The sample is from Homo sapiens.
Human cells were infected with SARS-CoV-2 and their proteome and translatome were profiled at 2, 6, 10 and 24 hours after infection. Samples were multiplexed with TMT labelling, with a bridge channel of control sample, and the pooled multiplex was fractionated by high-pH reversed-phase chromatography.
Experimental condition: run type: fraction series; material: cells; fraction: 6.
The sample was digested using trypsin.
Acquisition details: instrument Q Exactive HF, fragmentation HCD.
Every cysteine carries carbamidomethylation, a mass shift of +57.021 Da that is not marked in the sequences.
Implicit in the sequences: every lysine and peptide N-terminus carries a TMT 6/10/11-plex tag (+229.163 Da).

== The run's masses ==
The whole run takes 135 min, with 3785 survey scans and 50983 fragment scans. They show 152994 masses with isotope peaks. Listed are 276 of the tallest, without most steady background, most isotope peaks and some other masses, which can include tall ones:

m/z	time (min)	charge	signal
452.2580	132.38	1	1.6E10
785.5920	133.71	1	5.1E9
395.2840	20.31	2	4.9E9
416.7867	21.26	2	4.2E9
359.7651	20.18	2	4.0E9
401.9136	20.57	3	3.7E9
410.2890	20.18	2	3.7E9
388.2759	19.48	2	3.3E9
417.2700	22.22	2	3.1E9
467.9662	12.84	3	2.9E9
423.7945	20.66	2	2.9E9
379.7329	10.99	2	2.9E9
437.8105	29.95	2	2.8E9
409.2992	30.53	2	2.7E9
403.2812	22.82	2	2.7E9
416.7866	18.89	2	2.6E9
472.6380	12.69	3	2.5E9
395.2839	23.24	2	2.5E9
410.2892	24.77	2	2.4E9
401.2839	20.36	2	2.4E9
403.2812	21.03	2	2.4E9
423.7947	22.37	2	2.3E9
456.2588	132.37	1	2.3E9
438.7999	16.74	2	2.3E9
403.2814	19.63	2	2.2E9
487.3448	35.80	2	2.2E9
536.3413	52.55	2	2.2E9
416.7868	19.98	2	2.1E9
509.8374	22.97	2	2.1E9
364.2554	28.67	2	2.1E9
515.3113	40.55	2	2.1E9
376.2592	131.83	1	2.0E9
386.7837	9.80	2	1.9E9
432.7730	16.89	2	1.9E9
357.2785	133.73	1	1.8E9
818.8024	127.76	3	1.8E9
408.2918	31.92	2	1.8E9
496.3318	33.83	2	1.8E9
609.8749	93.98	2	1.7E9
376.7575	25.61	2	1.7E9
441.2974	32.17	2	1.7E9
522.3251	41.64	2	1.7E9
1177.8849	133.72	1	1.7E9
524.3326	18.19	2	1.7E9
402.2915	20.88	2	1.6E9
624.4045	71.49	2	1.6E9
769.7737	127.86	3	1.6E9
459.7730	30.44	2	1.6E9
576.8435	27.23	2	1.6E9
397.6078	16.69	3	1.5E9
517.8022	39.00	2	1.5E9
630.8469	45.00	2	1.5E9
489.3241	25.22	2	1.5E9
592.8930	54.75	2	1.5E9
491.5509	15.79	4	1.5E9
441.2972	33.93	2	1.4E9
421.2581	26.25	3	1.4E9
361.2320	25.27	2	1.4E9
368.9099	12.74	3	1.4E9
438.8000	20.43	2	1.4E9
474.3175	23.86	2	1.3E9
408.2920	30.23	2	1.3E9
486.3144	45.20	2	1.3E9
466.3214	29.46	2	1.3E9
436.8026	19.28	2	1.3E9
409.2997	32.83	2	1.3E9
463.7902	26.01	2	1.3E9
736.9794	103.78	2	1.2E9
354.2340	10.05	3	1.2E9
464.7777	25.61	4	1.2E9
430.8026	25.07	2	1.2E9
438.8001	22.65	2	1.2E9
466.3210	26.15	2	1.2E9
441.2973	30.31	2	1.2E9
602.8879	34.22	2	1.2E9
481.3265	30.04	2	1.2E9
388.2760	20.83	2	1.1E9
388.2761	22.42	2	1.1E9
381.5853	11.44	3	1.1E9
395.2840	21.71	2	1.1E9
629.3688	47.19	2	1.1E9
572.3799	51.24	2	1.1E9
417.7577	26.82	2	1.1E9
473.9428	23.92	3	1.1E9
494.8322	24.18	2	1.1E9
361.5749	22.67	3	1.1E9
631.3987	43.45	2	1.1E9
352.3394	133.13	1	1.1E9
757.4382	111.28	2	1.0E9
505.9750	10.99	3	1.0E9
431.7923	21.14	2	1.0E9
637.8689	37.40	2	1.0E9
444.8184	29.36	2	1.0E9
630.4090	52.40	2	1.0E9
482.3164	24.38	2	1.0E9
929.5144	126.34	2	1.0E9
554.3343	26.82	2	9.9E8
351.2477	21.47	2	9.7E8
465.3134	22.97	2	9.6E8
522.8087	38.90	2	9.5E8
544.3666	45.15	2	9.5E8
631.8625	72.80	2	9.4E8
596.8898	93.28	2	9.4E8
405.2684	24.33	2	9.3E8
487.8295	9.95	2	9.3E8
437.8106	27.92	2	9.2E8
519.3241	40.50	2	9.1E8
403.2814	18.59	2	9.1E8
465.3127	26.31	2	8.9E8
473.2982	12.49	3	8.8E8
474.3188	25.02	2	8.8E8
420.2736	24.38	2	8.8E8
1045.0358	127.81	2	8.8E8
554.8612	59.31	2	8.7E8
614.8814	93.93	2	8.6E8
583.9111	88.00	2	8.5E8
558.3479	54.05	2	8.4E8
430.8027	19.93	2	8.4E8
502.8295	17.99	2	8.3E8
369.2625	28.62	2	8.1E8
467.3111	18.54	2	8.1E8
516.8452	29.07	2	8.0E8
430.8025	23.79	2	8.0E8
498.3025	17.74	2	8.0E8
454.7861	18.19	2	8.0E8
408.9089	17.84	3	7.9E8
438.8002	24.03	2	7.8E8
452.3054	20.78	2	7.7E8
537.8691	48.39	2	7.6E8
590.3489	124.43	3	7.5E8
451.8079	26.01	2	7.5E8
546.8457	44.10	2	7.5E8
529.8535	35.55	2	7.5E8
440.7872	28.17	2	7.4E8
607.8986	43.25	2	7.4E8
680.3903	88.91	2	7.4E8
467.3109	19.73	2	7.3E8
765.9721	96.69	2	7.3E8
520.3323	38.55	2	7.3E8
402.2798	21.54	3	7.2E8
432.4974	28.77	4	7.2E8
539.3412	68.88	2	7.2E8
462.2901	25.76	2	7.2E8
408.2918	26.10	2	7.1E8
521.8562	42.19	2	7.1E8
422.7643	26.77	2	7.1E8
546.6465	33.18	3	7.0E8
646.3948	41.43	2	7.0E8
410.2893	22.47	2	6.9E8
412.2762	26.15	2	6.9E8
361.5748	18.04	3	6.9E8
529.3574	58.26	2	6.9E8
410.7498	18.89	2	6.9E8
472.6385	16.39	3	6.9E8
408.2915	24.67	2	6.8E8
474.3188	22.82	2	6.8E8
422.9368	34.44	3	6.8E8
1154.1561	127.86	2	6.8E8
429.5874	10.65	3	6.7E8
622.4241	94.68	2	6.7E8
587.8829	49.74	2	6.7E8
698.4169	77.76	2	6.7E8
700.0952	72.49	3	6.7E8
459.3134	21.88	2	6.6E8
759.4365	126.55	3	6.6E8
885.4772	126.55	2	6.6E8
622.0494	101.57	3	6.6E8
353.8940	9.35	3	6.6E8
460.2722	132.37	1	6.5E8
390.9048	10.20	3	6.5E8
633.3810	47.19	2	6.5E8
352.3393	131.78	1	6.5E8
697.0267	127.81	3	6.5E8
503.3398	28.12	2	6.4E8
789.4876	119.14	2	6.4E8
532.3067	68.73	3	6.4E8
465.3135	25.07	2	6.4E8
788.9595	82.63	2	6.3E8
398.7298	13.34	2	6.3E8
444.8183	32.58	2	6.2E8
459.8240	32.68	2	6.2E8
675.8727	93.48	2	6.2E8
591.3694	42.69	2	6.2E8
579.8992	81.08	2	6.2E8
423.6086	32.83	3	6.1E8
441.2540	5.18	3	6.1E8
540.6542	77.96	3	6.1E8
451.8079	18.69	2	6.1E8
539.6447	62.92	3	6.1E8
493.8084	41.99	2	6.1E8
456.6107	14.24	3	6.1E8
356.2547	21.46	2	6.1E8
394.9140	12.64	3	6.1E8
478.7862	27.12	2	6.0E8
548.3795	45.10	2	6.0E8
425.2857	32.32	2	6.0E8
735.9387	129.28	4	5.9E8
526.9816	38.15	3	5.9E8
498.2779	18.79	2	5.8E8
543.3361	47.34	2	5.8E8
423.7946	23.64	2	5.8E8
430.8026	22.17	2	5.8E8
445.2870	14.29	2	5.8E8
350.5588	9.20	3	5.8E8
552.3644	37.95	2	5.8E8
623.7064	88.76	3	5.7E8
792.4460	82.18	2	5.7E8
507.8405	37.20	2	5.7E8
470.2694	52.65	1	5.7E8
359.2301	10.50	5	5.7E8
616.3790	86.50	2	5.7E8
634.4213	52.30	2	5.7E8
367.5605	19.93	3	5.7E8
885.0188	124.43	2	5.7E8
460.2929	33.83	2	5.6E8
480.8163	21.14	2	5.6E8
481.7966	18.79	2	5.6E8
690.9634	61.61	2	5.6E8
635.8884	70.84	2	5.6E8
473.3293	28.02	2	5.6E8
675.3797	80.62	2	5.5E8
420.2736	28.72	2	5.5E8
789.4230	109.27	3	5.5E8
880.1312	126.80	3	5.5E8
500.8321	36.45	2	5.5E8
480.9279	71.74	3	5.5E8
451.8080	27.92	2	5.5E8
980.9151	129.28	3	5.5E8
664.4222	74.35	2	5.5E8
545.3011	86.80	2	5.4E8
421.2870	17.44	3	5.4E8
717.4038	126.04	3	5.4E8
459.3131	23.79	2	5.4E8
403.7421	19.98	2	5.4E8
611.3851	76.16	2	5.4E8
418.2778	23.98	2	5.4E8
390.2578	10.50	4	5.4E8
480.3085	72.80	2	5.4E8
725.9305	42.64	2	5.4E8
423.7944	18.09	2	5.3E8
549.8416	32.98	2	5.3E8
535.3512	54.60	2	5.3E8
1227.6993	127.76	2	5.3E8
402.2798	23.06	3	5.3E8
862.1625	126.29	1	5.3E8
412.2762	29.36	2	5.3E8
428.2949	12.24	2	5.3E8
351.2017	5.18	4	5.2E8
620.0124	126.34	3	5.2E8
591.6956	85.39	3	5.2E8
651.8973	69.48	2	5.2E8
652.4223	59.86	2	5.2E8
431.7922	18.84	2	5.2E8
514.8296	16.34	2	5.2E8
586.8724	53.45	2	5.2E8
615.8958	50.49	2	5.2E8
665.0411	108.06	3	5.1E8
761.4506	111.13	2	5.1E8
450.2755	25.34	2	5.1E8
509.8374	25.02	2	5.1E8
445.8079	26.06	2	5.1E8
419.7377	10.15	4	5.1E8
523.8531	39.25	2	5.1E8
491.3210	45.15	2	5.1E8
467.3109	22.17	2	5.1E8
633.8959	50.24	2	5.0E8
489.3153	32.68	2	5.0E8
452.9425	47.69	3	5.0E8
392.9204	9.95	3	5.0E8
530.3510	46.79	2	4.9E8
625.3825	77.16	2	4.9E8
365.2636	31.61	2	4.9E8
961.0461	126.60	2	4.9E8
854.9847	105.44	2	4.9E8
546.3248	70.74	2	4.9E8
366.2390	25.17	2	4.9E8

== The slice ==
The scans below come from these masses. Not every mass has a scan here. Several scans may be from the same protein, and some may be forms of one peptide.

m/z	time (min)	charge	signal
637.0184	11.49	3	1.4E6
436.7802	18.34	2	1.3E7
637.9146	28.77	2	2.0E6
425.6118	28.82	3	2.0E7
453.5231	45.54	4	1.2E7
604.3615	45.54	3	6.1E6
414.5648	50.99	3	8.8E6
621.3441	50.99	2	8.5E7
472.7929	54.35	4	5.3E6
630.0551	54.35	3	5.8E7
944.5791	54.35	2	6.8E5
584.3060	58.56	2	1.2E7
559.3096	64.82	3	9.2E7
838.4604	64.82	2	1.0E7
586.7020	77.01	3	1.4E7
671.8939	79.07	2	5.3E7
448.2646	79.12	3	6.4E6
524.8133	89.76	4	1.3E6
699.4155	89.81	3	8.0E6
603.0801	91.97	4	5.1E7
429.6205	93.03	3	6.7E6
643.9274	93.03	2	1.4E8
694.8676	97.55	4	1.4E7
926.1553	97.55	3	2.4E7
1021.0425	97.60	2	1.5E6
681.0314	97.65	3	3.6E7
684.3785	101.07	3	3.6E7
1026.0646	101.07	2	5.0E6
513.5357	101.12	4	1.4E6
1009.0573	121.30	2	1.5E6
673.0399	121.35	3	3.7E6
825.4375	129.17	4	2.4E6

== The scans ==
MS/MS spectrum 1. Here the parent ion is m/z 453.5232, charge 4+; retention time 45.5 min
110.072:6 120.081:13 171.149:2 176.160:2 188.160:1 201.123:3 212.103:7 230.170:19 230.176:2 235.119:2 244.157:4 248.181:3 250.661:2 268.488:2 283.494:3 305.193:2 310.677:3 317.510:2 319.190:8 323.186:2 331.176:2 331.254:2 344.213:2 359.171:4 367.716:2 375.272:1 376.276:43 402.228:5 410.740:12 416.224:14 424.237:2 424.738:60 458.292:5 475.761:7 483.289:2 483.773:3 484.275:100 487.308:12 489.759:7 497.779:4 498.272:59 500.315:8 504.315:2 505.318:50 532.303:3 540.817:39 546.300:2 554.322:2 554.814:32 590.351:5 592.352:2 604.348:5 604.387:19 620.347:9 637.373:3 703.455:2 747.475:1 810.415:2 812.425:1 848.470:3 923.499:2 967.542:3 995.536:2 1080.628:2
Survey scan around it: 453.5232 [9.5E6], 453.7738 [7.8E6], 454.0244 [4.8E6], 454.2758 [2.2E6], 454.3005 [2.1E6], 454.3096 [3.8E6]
Marked peaks: 376.276 y1, 505.318 y2, 604.387 y3, 703.455 y4, 344.213 b1, 500.315 b2, 250.661 b2²⁺, 637.373 b3, 319.190 b3²⁺, 367.716 b4²⁺, 848.470 b5, 424.738 b5²⁺, 283.494 b5³⁺, 995.536 b6, 498.272 b6²⁺, 554.814 b7²⁺, 604.348 b8²⁺, 487.308 y2-H2O, 244.157 y2-H2O²⁺, 483.289 b2-NH3, 620.347 b3-NH3, 310.677 b3-NH3²⁺, 416.224 b5-NH3²⁺, 489.759 b6-NH3²⁺, 546.300 b7-NH3²⁺, 967.542 a6, 212.103 internal PN, 235.119 internal HP, 359.171 internal PNF, 110.072 imm H, 120.081 imm F, 230.170 intact tag
Candidates, best first:
- NRHPNFLVVEK | high
Source protein: V-type proton ATPase subunit F (ATP6V1F, Q16864)

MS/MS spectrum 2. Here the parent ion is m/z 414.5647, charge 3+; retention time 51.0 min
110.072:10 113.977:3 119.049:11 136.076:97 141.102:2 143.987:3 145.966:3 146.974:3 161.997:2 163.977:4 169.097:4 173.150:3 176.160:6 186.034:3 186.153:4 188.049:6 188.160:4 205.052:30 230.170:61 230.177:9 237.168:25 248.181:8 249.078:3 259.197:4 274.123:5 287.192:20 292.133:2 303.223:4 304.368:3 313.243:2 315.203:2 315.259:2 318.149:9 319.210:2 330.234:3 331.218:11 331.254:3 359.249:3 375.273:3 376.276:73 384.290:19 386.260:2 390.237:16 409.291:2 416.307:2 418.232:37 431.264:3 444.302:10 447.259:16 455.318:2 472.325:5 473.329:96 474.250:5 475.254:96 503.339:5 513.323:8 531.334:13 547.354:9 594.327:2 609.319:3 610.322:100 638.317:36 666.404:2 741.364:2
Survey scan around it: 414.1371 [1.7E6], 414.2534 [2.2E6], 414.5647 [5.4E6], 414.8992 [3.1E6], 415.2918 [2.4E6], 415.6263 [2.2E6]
Marked peaks: 376.276 y1, 473.329 y2, 237.168 y2²⁺, 287.192 b1, 418.232 b2, 475.254 b3, 638.317 b4, 359.249 y1-NH3, 455.318 y2-H2O, 259.197 a1, 390.237 a2, 447.259 a3, 610.322 a4, 136.076 imm Y, 230.170 intact tag
Candidates, best first:
- GMGYMPK | fairly high
Source protein: Coronin-1C (CORO1C, Q9ULV4) (or a close relative)

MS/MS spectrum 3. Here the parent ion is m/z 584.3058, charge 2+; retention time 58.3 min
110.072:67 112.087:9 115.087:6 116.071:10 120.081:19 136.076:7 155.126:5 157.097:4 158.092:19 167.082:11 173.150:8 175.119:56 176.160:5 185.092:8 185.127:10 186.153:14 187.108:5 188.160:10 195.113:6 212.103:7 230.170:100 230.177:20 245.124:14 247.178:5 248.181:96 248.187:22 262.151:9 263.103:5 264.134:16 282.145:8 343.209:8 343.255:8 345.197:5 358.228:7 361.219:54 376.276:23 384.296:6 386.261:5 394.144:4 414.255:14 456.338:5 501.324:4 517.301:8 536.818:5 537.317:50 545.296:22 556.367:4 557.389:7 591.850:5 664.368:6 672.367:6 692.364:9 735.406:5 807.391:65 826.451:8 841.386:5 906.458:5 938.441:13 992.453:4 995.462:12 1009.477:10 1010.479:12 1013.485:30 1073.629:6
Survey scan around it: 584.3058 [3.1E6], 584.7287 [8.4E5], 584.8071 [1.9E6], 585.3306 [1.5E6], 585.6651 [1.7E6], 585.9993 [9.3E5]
Marked peaks: 175.119 y1, 262.151 y2, 361.219 y3, 841.386 y7, 414.255 b2, 545.296 b3, 692.364 b4, 807.391 b5, 906.458 b6, 158.092 y1-NH3, 245.124 y2-NH3, 343.209 y3-H2O, 386.261 a2, 517.301 a3, 664.368 a4, 394.144 internal MFD, 112.087 imm R-NH3, 120.081 imm F, 230.170 intact tag
Candidates, best first:
- PSMFDVSR | high
Source protein: Heat shock protein 75 kDa, mitochondrial (TRAP1, Q12931)

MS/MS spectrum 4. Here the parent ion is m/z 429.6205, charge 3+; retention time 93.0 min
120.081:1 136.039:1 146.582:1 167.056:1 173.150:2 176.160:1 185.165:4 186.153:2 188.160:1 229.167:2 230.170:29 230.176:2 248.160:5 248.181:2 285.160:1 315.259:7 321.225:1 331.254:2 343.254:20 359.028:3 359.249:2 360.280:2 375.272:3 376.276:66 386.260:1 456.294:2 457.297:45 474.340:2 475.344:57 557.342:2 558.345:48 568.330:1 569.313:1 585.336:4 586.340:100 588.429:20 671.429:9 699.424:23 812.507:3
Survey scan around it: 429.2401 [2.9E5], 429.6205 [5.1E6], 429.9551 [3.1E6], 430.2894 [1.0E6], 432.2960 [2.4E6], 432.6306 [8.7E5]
Marked peaks: 376.276 y1, 475.344 y2, 588.429 y3, 343.254 b1, 457.297 b2, 586.340 b3, 699.424 b4, 812.507 b5, 359.249 y1-NH3, 568.330 b3-H2O, 569.313 b3-NH3, 315.259 a1, 558.345 a3, 671.429 a4, 230.170 intact tag
Candidates, best first:
- LNELLVK | high
Source protein: Heat shock protein 75 kDa, mitochondrial (TRAP1, Q12931)

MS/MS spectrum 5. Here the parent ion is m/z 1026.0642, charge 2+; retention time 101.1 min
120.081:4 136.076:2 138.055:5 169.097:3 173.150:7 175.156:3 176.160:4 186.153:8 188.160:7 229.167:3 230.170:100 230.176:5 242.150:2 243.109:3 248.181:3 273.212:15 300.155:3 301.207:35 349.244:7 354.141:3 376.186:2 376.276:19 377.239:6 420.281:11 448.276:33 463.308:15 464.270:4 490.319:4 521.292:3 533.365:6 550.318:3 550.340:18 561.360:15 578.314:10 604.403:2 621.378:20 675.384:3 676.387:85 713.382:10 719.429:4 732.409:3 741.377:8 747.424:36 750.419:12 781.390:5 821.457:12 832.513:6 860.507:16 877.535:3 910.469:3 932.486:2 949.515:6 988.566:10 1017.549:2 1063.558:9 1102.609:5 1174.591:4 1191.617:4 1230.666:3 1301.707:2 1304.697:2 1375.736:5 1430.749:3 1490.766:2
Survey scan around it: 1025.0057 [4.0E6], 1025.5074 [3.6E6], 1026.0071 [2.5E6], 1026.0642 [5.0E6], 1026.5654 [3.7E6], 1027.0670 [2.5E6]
Marked peaks: 376.276 y1, 463.308 y2, 550.340 y3, 621.378 y4, 750.419 y5, 821.457 y6, 949.515 y7, 1063.558 y8, 1191.617 y9, 1304.697 y10, 1375.736 y11, 1490.766 y12, 301.207 b1, 448.276 b2, 561.360 b3, 676.387 b4, 747.424 b5, 860.507 b6, 988.566 b7, 1102.609 b8, 1230.666 b9, 1301.707 b10, 1430.749 b11, 732.409 y5-H2O, 932.486 y7-NH3, 1174.591 y9-NH3, 273.212 a1, 420.281 a2, 533.365 a3, 719.429 a5, 832.513 a6, 1017.549 prec-NH3²⁺, 242.150 internal LQ, 243.109 internal QN, 300.155 internal LDA, 376.186 internal FLD, 120.081 imm F, 230.170 intact tag
Candidates, best first:
- AFLDALQNQAEASSK | high
Source protein: Heat shock protein 75 kDa, mitochondrial (TRAP1, Q12931)
Probable second peptide in the scan: FSGGYPALMDCMNK, charge 2, m/z 1025.01; its peaks: 464.270 b2, 490.319 y2, 521.292 b3, 578.314 b4, 741.377 b5, 781.390 y4

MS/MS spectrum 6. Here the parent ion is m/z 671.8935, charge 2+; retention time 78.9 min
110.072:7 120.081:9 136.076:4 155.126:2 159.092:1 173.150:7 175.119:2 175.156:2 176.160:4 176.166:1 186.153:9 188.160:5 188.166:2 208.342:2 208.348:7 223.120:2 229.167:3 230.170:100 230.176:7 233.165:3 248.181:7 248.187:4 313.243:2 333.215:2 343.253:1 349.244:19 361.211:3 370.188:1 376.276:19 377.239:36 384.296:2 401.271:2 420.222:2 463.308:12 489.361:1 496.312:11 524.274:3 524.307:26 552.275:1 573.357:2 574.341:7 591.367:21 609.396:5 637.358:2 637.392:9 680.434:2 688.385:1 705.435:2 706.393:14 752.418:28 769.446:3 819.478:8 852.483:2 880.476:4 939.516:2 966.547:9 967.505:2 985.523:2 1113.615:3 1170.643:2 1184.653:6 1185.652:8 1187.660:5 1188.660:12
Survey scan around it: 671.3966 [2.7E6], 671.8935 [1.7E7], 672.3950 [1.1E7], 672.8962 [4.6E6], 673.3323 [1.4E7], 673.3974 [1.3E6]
Marked peaks: 376.276 y1, 463.308 y2, 591.367 y3, 706.393 y4, 819.478 y5, 966.547 y6, 377.239 b1, 524.307 b2, 637.392 b3, 752.418 b4, 880.476 b5, 967.505 b6, 573.357 y3-H2O, 574.341 y3-NH3, 688.385 y4-H2O, 349.244 a1, 496.312 a2, 609.396 a3, 852.483 a5, 939.516 a6, 120.081 imm F, 230.170 intact tag
Candidates, best first:
- FFIDQSK | high
Source protein: Heat shock protein 75 kDa, mitochondrial (TRAP1, Q12931)

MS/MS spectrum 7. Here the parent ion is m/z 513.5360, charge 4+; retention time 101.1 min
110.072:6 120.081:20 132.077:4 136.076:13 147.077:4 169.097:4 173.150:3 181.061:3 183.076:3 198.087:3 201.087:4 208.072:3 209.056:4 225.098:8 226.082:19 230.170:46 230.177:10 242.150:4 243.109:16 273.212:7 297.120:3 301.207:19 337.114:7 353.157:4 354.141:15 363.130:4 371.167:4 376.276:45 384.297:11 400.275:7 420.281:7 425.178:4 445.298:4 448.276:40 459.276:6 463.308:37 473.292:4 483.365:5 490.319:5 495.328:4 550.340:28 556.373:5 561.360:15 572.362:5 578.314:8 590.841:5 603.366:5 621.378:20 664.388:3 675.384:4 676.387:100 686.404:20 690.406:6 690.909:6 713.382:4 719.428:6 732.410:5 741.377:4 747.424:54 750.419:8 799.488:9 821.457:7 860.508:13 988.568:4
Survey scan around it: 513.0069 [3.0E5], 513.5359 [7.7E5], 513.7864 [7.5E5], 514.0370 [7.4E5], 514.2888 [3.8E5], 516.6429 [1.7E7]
The same neutral mass as scan 5, in a different charge state and at about the same time. Recurring here: scan 5's b6, b7, y1, y2, y3, y4, y5 and y6.
Marked peaks: 376.276 y1, 463.308 y2, 550.340 y3, 621.378 y4, 750.419 y5, 821.457 y6, 301.207 b1, 448.276 b2, 561.360 b3, 676.387 b4, 747.424 b5, 860.508 b6, 988.568 b7, 445.298 y2-H2O, 603.366 y4-H2O, 732.410 y5-H2O, 273.212 a1, 420.281 a2, 719.428 a5, 183.076 internal AE-H2O, 201.087 internal AE, 242.150 internal LQ, 243.109 internal QN, 371.167 internal QNQ, 120.081 imm F, 230.170 intact tag
Candidates, best first:
- AFLDALQNQAEASSK | high
Source protein: Heat shock protein 75 kDa, mitochondrial (TRAP1, Q12931)

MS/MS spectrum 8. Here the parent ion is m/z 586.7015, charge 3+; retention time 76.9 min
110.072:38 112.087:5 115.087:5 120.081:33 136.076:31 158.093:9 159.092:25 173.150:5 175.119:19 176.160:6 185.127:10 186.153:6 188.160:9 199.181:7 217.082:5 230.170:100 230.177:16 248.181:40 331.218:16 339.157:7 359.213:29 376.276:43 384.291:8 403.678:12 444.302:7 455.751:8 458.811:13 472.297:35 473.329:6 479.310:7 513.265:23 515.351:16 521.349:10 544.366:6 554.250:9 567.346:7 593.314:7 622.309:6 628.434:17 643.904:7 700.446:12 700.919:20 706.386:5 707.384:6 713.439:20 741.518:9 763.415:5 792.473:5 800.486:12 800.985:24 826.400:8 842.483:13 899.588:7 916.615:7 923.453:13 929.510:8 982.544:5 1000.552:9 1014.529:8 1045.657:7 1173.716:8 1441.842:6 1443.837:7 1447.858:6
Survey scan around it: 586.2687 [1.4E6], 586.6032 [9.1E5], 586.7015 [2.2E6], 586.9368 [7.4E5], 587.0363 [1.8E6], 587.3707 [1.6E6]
Marked peaks: 376.276 y1, 916.615 y6, 458.811 y6²⁺, 1045.657 y7, 1173.716 y8, 643.904 y9²⁺, 700.446 y10²⁺, 359.213 b1, 472.297 b2, 713.439 b4, 842.483 b5, 929.510 b6, 1000.552 b7, 515.351 y2-NH3, 628.434 y3-NH3, 741.518 y4-NH3, 899.588 y6-NH3, 982.544 b7-H2O, 331.218 a1, 444.302 a2, 112.087 imm R-NH3, 230.170 intact tag
Candidates, best first:
- ELLQESALIRK | high
Source protein: Heat shock protein 75 kDa, mitochondrial (TRAP1, Q12931)

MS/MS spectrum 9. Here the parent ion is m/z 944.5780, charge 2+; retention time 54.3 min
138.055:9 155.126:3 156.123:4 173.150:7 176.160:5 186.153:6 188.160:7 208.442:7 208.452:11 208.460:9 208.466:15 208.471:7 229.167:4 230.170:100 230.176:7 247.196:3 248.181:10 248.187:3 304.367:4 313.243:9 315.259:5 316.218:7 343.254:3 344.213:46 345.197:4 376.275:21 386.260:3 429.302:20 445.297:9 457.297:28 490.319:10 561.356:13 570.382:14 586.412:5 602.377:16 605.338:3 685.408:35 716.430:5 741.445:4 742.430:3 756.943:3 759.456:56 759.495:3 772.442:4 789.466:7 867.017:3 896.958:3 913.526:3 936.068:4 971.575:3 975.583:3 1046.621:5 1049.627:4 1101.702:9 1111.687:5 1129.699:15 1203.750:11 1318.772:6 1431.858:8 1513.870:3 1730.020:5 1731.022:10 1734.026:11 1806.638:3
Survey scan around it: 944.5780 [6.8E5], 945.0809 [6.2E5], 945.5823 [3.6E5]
Marked peaks: 376.275 y1, 490.319 y2, 561.356 y3, 759.456 y5, 1203.750 y7, 602.377 y7²⁺, 1318.772 y8, 1431.858 y9, 716.430 y9²⁺, 344.213 b1, 457.297 b2, 570.382 b3, 685.408 b4, 772.442 b5, 1129.699 b6, 756.943 b10²⁺, 741.445 y5-H2O, 742.430 y5-NH3, 1111.687 b6-H2O, 316.218 a1, 429.302 a2, 1101.702 a6, 936.068 prec-NH3²⁺, 445.297 internal SK, 230.170 intact tag
Candidates, best first:
- NILDSKPTANK | high
Source protein: Coronin-1C (CORO1C, Q9ULV4)

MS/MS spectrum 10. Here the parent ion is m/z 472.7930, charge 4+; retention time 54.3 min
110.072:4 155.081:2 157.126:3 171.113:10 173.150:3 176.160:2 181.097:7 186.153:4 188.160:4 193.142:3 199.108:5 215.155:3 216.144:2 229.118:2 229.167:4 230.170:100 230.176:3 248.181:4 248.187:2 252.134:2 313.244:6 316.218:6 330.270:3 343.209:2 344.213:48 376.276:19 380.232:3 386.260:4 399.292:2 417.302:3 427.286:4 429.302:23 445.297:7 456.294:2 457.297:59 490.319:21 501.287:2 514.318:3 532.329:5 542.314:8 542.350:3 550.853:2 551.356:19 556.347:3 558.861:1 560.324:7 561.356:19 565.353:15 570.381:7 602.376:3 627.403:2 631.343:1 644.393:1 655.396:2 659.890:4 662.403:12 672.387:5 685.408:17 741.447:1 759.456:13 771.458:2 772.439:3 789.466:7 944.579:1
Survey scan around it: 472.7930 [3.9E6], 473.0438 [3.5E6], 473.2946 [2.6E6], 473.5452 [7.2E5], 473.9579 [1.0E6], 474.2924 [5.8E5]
The same neutral mass as scan 9, in a different charge state and at about the same time. The peaks in common include that scan's b3, b4, b5, y1, y2, y3, y5 and y7²⁺.
Marked peaks: 376.276 y1, 490.319 y2, 561.356 y3, 662.403 y4, 759.456 y5, 380.232 y5²⁺, 558.861 y6²⁺, 602.376 y7²⁺, 659.890 y8²⁺, 344.213 b1, 457.297 b2, 570.381 b3, 685.408 b4, 772.439 b5, 565.353 b6²⁺, 644.393 y4-H2O, 741.447 y5-H2O, 556.347 b6-H2O²⁺, 655.396 b8-H2O²⁺, 316.218 a1, 429.302 a2, 944.579 prec²⁺, 171.113 internal PT-CO, 181.097 internal PT-H2O, 199.108 internal PT, 229.118 internal LD, 417.302 internal SK-CO, 427.286 internal SK-H2O, 445.297 internal SK, 542.314 internal DSK-H2O, 542.350 internal SKP, 560.324 internal DSK, 627.403 internal KPTA, 230.170 intact tag
Candidates, best first:
- NILDSKPTANK | high
Source protein: Coronin-1C (CORO1C, Q9ULV4)

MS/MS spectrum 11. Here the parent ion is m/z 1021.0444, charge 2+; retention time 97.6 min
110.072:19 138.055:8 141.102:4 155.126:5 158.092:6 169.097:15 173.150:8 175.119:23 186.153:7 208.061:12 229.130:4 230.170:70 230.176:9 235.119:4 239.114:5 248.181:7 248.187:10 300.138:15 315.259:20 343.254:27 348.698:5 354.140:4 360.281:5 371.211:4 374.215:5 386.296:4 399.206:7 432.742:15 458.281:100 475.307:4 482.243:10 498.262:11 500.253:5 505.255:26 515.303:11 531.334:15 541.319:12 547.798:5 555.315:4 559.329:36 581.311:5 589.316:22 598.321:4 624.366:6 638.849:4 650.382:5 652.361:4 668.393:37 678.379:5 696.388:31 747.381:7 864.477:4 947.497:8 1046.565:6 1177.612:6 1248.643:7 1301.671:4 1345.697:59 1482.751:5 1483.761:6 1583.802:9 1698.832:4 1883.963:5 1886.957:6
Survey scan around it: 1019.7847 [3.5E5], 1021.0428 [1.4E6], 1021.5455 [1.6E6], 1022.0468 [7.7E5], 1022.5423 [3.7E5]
Marked peaks: 175.119 y1, 374.215 y4, 505.255 y5, 747.381 y7, 947.497 y9, 1046.565 y10, 1177.612 y11, 1248.643 y12, 1345.697 y13, 1482.751 y14, 1583.802 y15, 1698.832 y16, 343.254 b1, 458.281 b2, 559.329 b3, 696.388 b4, 864.477 b6, 547.798 b8²⁺, 598.321 b9²⁺, 158.092 y1-NH3, 229.130 y2-NH3, 541.319 b3-H2O, 678.379 b4-H2O, 638.849 b10-H2O²⁺, 315.259 a1, 531.334 a3, 668.393 a4, 141.102 internal PA-CO, 169.097 internal PA, 235.119 internal HP, 239.114 internal TH, 300.138 internal PAM, 354.140 internal DTH, 399.206 internal PAMV, 500.253 internal PAMVT, 110.072 imm H, 230.170 intact tag, 1483.761 y14 isotope
Candidates, best first:
- LDTHPAMVTVLEMGAAR | high
Source protein: Heat shock protein 75 kDa, mitochondrial (TRAP1, Q12931)

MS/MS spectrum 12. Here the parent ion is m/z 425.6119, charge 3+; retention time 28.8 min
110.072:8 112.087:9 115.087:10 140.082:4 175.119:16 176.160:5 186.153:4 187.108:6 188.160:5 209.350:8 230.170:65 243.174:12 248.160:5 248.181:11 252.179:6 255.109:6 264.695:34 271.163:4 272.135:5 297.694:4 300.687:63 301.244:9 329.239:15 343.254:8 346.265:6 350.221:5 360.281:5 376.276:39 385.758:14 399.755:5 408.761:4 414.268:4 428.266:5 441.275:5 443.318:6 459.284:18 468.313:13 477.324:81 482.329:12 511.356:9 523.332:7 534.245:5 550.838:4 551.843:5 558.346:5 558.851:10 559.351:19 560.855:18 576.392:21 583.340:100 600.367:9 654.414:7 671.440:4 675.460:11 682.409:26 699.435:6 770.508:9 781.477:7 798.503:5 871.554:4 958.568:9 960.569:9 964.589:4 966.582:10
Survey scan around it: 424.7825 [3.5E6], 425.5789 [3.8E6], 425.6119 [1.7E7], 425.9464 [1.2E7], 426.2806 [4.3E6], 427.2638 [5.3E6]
Marked peaks: 376.276 y1, 477.324 y2, 576.392 y3, 675.460 y4, 329.239 b1, 243.174 b2²⁺, 600.367 b3, 300.687 b3²⁺, 699.435 b4, 350.221 b4²⁺, 798.503 b5, 399.755 b5²⁺, 468.313 b2-NH3, 583.340 b3-NH3, 682.409 b4-NH3, 781.477 b5-NH3, 441.275 b6-H2O²⁺, 301.244 a1, 671.440 a4, 770.508 a5, 272.135 internal RD, 112.087 imm R-NH3, 230.170 intact tag
Candidates, best first:
- VRDVVTK | high
Source protein: Heat shock protein 75 kDa, mitochondrial (TRAP1, Q12931)

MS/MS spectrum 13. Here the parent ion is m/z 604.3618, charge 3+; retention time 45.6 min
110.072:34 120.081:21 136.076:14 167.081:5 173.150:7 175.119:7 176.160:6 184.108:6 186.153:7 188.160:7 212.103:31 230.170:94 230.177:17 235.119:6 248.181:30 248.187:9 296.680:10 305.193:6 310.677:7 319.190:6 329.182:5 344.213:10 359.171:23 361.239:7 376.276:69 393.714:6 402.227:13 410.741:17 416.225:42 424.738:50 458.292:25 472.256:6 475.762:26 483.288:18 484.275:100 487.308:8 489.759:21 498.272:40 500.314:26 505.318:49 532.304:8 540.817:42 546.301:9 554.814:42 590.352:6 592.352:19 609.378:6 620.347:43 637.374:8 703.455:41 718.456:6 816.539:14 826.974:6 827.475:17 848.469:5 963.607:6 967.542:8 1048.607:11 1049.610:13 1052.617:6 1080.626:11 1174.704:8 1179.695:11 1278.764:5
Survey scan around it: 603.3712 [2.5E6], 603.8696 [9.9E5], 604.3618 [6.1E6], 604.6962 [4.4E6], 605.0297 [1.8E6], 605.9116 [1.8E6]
Same neutral mass as scan 1, at another charge and at about the same time. The peaks in common include scan 1's b3²⁺, b5, b5²⁺, b6²⁺, b7²⁺, y1, y2 and y4.
Marked peaks: 376.276 y1, 505.318 y2, 703.455 y4, 816.539 y5, 963.607 y6, 1174.704 y8, 344.213 b1, 500.314 b2, 637.374 b3, 319.190 b3²⁺, 848.469 b5, 424.738 b5²⁺, 498.272 b6²⁺, 554.814 b7²⁺, 487.308 y2-H2O, 483.288 b2-NH3, 620.347 b3-NH3, 310.677 b3-NH3²⁺, 416.225 b5-NH3²⁺, 489.759 b6-NH3²⁺, 546.301 b7-NH3²⁺, 609.378 a3, 184.108 internal PN-CO, 212.103 internal PN, 235.119 internal HP, 359.171 internal PNF, 472.256 internal PNFL, 110.072 imm H, 120.081 imm F, 230.170 intact tag
Candidates, best first:
- NRHPNFLVVEK | high
Source protein: V-type proton ATPase subunit F (ATP6V1F, Q16864)

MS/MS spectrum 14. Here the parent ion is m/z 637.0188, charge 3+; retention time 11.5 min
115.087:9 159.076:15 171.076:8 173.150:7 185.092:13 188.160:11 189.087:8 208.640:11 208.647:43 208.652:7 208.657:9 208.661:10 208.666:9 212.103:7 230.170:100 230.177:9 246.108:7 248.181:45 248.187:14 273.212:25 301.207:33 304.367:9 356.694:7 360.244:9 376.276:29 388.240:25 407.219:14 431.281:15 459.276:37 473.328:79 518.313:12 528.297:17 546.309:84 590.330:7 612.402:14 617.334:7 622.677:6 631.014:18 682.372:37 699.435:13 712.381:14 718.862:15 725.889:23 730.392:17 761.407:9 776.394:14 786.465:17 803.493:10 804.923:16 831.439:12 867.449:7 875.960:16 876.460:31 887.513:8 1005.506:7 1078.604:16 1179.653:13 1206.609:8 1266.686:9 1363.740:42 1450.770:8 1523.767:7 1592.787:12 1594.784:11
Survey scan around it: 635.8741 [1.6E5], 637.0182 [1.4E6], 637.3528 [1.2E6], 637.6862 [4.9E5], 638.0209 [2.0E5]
Marked peaks: 376.276 y1, 473.328 y2, 803.493 y5, 1078.604 y8, 1179.653 y9, 590.330 y9²⁺, 1266.686 y10, 1363.740 y11, 682.372 y11²⁺, 1450.770 y12, 725.889 y12²⁺, 761.407 y13²⁺, 804.923 y14²⁺, 301.207 b1, 388.240 b2, 459.276 b3, 546.309 b4, 730.392 b6, 831.439 b7, 1005.506 b9, 718.862 b13²⁺, 612.402 y3-NH3, 699.435 y4-NH3, 786.465 y5-NH3, 887.513 y6-NH3, 528.297 b4-H2O, 712.381 b6-H2O, 273.212 a1, 360.244 a2, 431.281 a3, 518.313 a4, 631.014 prec-H2O³⁺, 159.076 internal SA, 171.076 internal ST-H2O, 185.092 internal SP, 189.087 internal ST, 246.108 internal SAS, 230.170 intact tag
Candidates, best first:
- ASASPSTSSTSSRPK | high
Source protein: Phosphatase and actin regulator 2 (PHACTR2, O75167)

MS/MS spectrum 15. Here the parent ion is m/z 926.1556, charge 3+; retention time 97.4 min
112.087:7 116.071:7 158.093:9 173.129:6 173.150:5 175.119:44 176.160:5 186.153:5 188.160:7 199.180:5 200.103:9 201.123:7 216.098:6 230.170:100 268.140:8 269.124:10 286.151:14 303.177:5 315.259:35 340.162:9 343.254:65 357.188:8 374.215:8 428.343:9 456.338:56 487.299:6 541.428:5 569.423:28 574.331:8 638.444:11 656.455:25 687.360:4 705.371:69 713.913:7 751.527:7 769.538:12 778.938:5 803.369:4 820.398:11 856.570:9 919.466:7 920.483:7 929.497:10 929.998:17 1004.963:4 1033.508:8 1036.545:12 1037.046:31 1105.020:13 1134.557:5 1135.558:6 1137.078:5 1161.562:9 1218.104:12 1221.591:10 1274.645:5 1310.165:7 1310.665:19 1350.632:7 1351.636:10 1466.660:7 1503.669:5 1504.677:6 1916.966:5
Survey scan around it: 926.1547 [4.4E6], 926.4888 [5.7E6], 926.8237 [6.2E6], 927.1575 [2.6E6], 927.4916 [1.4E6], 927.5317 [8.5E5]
Marked peaks: 175.119 y1, 303.177 y2, 374.215 y3, 487.299 y4, 574.331 y5, 705.371 y6, 820.398 y7, 919.466 y8, 1033.508 y9, 1134.557 y10, 1221.591 y11, 1350.632 y12, 343.254 b1, 456.338 b2, 569.423 b3, 656.455 b4, 769.538 b5, 856.570 b6, 713.913 b11²⁺, 929.497 b15²⁺, 1036.545 b17²⁺, 158.093 y1-NH3, 286.151 y2-NH3, 357.188 y3-NH3, 687.360 y6-H2O, 803.369 y7-NH3, 638.444 b4-H2O, 751.527 b5-H2O, 1137.078 b19-NH3²⁺, 315.259 a1, 428.343 a2, 541.428 a3, 920.483 prec-NH3³⁺, 173.129 internal IS-CO, 200.103 internal AQ, 201.123 internal IS, 216.098 internal SQ, 112.087 imm R-NH3, 230.170 intact tag, 929.998 b15²⁺ isotope, 1135.558 y10 isotope, 1351.636 y12 isotope
Candidates, best first:
- LLISLSQGNRDESTNVDMSLAQR | high
Source protein: Annexin A11 (ANXA11, P50995)

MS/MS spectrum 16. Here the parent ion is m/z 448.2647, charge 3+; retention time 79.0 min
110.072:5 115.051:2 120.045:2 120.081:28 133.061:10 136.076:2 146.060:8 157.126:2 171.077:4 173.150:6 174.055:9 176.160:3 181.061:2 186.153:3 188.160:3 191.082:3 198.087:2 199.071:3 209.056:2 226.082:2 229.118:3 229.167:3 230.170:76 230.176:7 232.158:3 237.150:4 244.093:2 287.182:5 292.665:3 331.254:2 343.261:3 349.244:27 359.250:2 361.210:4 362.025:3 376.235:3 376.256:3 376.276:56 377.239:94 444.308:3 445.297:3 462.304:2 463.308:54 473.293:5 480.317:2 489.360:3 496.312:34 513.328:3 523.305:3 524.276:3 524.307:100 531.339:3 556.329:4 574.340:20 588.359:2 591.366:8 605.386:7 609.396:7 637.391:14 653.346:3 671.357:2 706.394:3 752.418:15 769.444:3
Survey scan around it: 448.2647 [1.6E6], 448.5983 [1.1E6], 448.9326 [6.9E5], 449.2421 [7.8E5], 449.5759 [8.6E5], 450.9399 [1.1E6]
The same neutral mass as scan 6, in a different charge state and at about the same time. Shared peaks include that scan's b1, b2, b3, b4, y1, y2, y3 and y4.
Marked peaks: 376.276 y1, 463.308 y2, 232.158 y2²⁺, 591.366 y3, 706.394 y4, 377.239 b1, 524.307 b2, 637.391 b3, 752.418 b4, 359.250 y1-NH3, 445.297 y2-H2O, 574.340 y3-NH3, 287.182 y3-H2O²⁺, 349.244 a1, 496.312 a2, 609.396 a3, 229.118 internal ID, 244.093 internal DQ, 120.081 imm F, 230.170 intact tag
Candidates, best first:
- FFIDQSK | high
Source protein: Heat shock protein 75 kDa, mitochondrial (TRAP1, Q12931)

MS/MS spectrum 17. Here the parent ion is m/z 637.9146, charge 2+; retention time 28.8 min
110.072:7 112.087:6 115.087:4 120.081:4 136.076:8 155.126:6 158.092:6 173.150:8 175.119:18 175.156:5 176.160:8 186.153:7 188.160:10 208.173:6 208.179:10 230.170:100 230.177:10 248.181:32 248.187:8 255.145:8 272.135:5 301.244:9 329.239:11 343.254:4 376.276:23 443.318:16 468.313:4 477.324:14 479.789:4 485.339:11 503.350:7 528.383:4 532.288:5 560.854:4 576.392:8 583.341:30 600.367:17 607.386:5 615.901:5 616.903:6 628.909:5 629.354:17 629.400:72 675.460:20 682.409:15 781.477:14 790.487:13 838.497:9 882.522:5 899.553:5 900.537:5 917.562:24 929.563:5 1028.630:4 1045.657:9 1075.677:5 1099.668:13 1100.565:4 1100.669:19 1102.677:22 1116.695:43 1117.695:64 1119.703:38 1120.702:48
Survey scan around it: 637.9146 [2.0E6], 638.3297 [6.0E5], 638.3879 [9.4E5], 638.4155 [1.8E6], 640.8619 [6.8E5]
Same neutral mass as scan 12, in a different charge state and at about the same time. Shared peaks include scan 12's b1, b3, y1, y2, y3 and y4.
Marked peaks: 376.276 y1, 477.324 y2, 576.392 y3, 675.460 y4, 790.487 y5, 329.239 b1, 485.339 b2, 600.367 b3, 899.553 b6, 929.563 y6-NH3, 468.313 b2-NH3, 583.341 b3-NH3, 682.409 b4-NH3, 781.477 b5-NH3, 882.522 b6-NH3, 301.244 a1, 628.909 prec-H2O²⁺, 629.400 prec-NH3²⁺, 112.087 imm R-NH3, 230.170 intact tag
Candidates, best first:
- VRDVVTK | high
Source protein: Heat shock protein 75 kDa, mitochondrial (TRAP1, Q12931)

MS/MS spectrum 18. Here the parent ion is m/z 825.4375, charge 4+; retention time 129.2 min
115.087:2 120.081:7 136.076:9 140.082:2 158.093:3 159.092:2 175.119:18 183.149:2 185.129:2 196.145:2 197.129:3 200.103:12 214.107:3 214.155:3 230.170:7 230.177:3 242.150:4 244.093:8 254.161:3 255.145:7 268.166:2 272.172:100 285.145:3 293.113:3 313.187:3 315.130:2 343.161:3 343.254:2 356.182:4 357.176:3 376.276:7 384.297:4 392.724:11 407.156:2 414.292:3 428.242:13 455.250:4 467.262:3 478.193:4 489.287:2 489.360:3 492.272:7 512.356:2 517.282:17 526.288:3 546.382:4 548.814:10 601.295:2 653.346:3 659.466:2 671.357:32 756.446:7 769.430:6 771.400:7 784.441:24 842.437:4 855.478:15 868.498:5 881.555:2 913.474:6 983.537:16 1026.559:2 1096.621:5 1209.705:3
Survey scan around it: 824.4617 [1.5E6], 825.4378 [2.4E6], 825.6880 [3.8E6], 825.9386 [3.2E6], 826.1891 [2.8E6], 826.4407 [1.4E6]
Marked peaks: 175.119 y1, 272.172 y2, 601.295 y5, 771.400 y7, 842.437 y8, 913.474 y9, 1026.559 y10, 517.282 b3, 671.357 b5, 784.441 b6, 855.478 b7, 983.537 b8, 1096.621 b9, 1209.705 b10, 158.093 y1-NH3, 254.161 y2-H2O, 255.145 y2-NH3, 653.346 b5-H2O, 489.287 a3, 756.446 a6, 185.129 internal LA, 200.103 internal AQ, 214.155 internal QL-CO, 242.150 internal QL, 244.093 internal DQ, 268.166 internal PGL, 293.113 internal YE, 313.187 internal LAQ, 315.130 internal ENA, 343.161 internal VDQ, 357.176 internal DQI, 407.156 internal YEN, 467.262 internal PGLAQ, 478.193 internal YENA, 136.076 imm Y, 230.170 intact tag
Candidates, best first:
- ASEPGLAQLLVDQIYENAMIAAGLVDDPR | high
Source protein: Heat shock protein 75 kDa, mitochondrial (TRAP1, Q12931)

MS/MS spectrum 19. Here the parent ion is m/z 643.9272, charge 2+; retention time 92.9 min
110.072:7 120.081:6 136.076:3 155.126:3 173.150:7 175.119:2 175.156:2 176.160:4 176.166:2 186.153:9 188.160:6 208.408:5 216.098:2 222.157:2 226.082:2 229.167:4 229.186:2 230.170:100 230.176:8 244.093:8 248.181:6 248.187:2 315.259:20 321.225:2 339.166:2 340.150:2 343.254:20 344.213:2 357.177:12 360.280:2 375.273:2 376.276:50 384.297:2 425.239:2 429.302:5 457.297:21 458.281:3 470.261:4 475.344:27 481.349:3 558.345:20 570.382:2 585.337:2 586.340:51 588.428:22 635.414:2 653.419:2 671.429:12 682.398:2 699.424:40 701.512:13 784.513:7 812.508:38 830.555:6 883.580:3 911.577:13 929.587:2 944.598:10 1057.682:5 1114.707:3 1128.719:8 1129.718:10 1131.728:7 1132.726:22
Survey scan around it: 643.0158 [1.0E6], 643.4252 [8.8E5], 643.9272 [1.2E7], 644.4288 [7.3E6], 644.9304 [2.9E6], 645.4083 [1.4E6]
The same neutral mass as scan 4, in a different charge state and at about the same time. Shared peaks include that scan's b1, b2, b3, b4, b5, y1, y2 and y3.
Marked peaks: 376.276 y1, 475.344 y2, 588.428 y3, 701.512 y4, 830.555 y5, 944.598 y6, 343.254 b1, 457.297 b2, 586.340 b3, 699.424 b4, 812.508 b5, 911.577 b6, 682.398 b4-NH3, 315.259 a1, 429.302 a2, 558.345 a3, 671.429 a4, 784.513 a5, 883.580 a6, 635.414 prec-NH3²⁺, 216.098 internal NE-CO, 226.082 internal NE-H2O, 244.093 internal NE, 339.166 internal NEL-H2O, 357.177 internal NEL, 470.261 internal NELL, 230.170 intact tag
Candidates, best first:
- LNELLVK | high
Source protein: Heat shock protein 75 kDa, mitochondrial (TRAP1, Q12931)

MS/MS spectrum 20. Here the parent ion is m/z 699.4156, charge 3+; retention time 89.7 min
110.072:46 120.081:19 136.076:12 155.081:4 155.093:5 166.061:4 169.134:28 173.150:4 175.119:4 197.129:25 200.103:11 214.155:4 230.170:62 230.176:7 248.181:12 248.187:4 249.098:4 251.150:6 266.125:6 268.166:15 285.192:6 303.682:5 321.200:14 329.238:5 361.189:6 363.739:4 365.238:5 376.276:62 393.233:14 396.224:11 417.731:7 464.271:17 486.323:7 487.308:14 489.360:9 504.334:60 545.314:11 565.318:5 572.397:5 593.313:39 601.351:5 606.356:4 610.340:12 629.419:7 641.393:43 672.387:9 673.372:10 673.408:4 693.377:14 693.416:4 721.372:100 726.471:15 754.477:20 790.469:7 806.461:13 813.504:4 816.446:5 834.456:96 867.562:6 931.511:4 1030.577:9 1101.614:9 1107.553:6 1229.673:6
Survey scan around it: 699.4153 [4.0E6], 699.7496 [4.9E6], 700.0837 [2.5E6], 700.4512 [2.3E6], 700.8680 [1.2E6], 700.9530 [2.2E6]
Marked peaks: 376.276 y1, 504.334 y2, 641.393 y3, 321.200 y3²⁺, 754.477 y4, 867.562 y5, 393.233 b1, 464.271 b2, 593.313 b3, 721.372 b4, 834.456 b5, 931.511 b6, 1030.577 b7, 1101.614 b8, 1229.673 b9, 486.323 y2-H2O, 487.308 y2-NH3, 816.446 b5-H2O, 365.238 a1, 565.318 a3, 693.377 a4, 806.461 a5, 693.416 prec-H2O³⁺, 169.134 internal PV-CO, 197.129 internal PV, 200.103 internal AQ, 251.150 internal IH, 266.125 internal HQ, 268.166 internal PVA, 396.224 internal PVAQ, 110.072 imm H, 136.076 imm Y, 230.170 intact tag
Candidates, best first:
- YAEQLPVAQIIHQK | high
Source protein: GPI-anchor transamidase (PIGK, Q92643)

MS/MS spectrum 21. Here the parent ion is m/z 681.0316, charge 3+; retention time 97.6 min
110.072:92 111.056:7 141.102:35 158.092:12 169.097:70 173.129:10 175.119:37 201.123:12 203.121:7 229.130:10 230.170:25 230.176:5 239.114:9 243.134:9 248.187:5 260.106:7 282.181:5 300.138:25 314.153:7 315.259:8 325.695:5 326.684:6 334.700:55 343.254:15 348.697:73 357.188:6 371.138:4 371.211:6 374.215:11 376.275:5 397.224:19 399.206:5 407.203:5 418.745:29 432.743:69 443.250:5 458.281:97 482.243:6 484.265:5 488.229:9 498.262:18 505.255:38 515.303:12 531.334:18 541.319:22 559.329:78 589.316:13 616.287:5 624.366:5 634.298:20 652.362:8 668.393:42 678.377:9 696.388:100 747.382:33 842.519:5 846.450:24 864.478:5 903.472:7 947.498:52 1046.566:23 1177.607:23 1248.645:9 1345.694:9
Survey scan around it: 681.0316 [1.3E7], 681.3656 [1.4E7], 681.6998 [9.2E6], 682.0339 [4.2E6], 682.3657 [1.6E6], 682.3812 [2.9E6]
Same neutral mass as scan 11, at another charge and at about the same time. Recurring here: scan 11's y4, y5, y7, y9, y10, y11, y12 and y13.
Marked peaks: 175.119 y1, 374.215 y4, 505.255 y5, 634.298 y6, 747.382 y7, 846.450 y8, 947.498 y9, 1046.566 y10, 1177.607 y11, 1248.645 y12, 1345.694 y13, 343.254 b1, 458.281 b2, 559.329 b3, 696.388 b4, 348.697 b4²⁺, 397.224 b5²⁺, 864.478 b6, 432.743 b6²⁺, 498.262 b7²⁺, 158.092 y1-NH3, 229.130 y2-NH3, 357.188 y4-NH3, 488.229 y5-NH3, 616.287 y6-H2O, 541.319 b3-H2O, 678.377 b4-H2O, 315.259 a1, 531.334 a3, 668.393 a4, 141.102 internal PA-CO, 169.097 internal PA, 173.129 internal VT-CO, 201.123 internal VT, 239.114 internal TH, 243.134 internal LE, 260.106 internal MGA, 300.138 internal PAM, 399.206 internal PAMV, 407.203 internal THPA, 443.250 internal TVLE, 110.072 imm H, 230.170 intact tag
Candidates, best first:
- LDTHPAMVTVLEMGAAR | high
Source protein: Heat shock protein 75 kDa, mitochondrial (TRAP1, Q12931)

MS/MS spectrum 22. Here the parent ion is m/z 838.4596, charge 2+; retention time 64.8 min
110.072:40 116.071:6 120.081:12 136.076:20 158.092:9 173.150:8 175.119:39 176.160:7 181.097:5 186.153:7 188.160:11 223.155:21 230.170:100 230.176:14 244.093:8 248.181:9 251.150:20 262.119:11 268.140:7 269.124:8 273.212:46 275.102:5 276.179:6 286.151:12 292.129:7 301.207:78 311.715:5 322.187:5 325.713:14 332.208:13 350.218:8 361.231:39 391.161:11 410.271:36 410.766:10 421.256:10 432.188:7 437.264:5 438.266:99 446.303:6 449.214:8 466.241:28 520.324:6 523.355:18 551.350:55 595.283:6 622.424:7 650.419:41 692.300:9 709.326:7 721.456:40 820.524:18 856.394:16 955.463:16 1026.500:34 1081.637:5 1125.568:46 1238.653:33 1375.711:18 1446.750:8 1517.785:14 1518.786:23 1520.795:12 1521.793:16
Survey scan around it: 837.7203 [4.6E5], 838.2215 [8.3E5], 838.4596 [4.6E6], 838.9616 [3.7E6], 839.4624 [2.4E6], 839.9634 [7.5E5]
Marked peaks: 175.119 y1, 466.241 y3, 595.283 y4, 709.326 y5, 856.394 y6, 955.463 y7, 1026.500 y8, 1125.568 y9, 1238.653 y10, 1375.711 y11, 301.207 b1, 438.266 b2, 551.350 b3, 650.419 b4, 721.456 b5, 820.524 b6, 410.766 b6²⁺, 1081.637 b8, 158.092 y1-NH3, 286.151 y2-NH3, 449.214 y3-NH3, 692.300 y5-NH3, 273.212 a1, 410.271 a2, 523.355 a3, 622.424 a4, 223.155 internal HL-CO, 244.093 internal NE, 251.150 internal HL, 262.119 internal FN, 292.129 internal YQ, 350.218 internal HLV, 391.161 internal FNE, 421.256 internal HLVA, 110.072 imm H, 120.081 imm F, 136.076 imm Y, 230.170 intact tag
Candidates, best first:
- AHLVAVFNEYQR | high
Source protein: Annexin A11 (ANXA11, P50995)

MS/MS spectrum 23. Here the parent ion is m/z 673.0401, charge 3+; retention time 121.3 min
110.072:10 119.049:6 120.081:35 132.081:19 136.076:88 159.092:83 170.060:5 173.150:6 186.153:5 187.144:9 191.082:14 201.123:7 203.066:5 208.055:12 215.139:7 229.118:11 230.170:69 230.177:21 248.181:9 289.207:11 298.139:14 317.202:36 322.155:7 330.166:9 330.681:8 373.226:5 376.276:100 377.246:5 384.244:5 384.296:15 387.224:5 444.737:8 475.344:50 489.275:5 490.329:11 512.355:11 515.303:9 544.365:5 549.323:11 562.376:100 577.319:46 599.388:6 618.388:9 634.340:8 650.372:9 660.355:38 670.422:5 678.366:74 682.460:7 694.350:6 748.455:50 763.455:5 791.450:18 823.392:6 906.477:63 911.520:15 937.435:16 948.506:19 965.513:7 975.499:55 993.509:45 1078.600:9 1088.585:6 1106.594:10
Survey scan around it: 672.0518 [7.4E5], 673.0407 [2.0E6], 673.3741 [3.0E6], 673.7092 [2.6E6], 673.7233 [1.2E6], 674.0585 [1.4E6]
Marked peaks: 376.276 y1, 475.344 y2, 562.376 y3, 748.455 y4, 911.520 y5, 317.202 b1, 577.319 b3, 678.366 b4, 791.450 b5, 906.477 b6, 993.509 b7, 1106.594 b8, 544.365 y3-H2O, 660.355 b4-H2O, 975.499 b7-H2O, 1088.585 b8-H2O, 289.207 a1, 549.323 a3, 650.372 a4, 763.455 a5, 965.513 a7, 1078.600 a8, 187.144 internal TL-CO, 201.123 internal SL, 203.066 internal DS, 215.139 internal TL, 229.118 internal LD, 330.166 internal TLD, 136.076 imm Y, 159.092 imm W, 230.170 intact tag
Candidates, best first:
- SPYTLDSLYWSVK | high
Source protein: Ribosomal biogenesis protein LAS1L (LAS1L, Q9Y4W2)

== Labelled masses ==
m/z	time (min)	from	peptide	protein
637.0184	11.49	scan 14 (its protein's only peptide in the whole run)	ASASPSTSSTSSRPK	PHACTR2 (rests on one peptide)
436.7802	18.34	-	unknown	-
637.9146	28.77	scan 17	VRDVVTK	TRAP1
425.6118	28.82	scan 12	VRDVVTK	TRAP1
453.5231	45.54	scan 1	NRHPNFLVVEK	ATP6V1F
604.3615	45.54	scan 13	NRHPNFLVVEK	ATP6V1F
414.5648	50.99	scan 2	GMGYMPK	CORO1C (or a close relative)
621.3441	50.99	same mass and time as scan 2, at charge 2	GMGYMPK	CORO1C (or a close relative)
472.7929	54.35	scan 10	NILDSKPTANK	CORO1C
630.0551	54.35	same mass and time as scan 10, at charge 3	NILDSKPTANK	CORO1C
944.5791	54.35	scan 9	NILDSKPTANK	CORO1C
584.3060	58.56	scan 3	PSMFDVSR	TRAP1
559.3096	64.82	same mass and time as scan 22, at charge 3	AHLVAVFNEYQR	ANXA11
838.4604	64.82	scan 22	AHLVAVFNEYQR	ANXA11
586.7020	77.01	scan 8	ELLQESALIRK	TRAP1
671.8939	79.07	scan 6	FFIDQSK	TRAP1
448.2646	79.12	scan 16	FFIDQSK	TRAP1
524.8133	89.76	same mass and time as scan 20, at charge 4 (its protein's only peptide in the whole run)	YAEQLPVAQIIHQK	PIGK (rests on one peptide)
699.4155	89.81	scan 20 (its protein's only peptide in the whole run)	YAEQLPVAQIIHQK	PIGK (rests on one peptide)
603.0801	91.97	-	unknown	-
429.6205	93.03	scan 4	LNELLVK	TRAP1
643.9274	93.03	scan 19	LNELLVK	TRAP1
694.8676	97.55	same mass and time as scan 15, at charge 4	LLISLSQGNRDESTNVDMSLAQR	ANXA11
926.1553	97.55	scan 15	LLISLSQGNRDESTNVDMSLAQR	ANXA11
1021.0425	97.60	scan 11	LDTHPAMVTVLEMGAAR	TRAP1
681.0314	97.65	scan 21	LDTHPAMVTVLEMGAAR	TRAP1
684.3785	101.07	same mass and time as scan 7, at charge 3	AFLDALQNQAEASSK	TRAP1
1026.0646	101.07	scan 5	AFLDALQNQAEASSK	TRAP1
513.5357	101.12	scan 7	AFLDALQNQAEASSK	TRAP1
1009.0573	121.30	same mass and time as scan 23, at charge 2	SPYTLDSLYWSVK	LAS1L
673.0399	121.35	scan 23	SPYTLDSLYWSVK	LAS1L
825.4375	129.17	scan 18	ASEPGLAQLLVDQIYENAMIAAGLVDDPR	TRAP1

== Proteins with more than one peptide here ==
- Scans 2, 9 and 10: 2 peptides of Coronin-1C (CORO1C, Q9ULV4). These scans cover residues 316-322 and 408-418 of its 474 residues. 1 of the peptides could also come from a close relative.
- Scans 3, 4, 5, 6, 7, 8, 11, 12, 16, 17, 18, 19 and 21: 8 peptides of Heat shock protein 75 kDa, mitochondrial (TRAP1, Q12931). These scans cover residues 182-196, 270-276, 350-357, 403-413, 425-431, 603-619, 659-687 and 693-699 of its 704 residues.
- Scans 15 and 22: 2 peptides of Annexin A11 (ANXA11, P50995). These scans cover residues 337-359 and 389-400 of its 505 residues.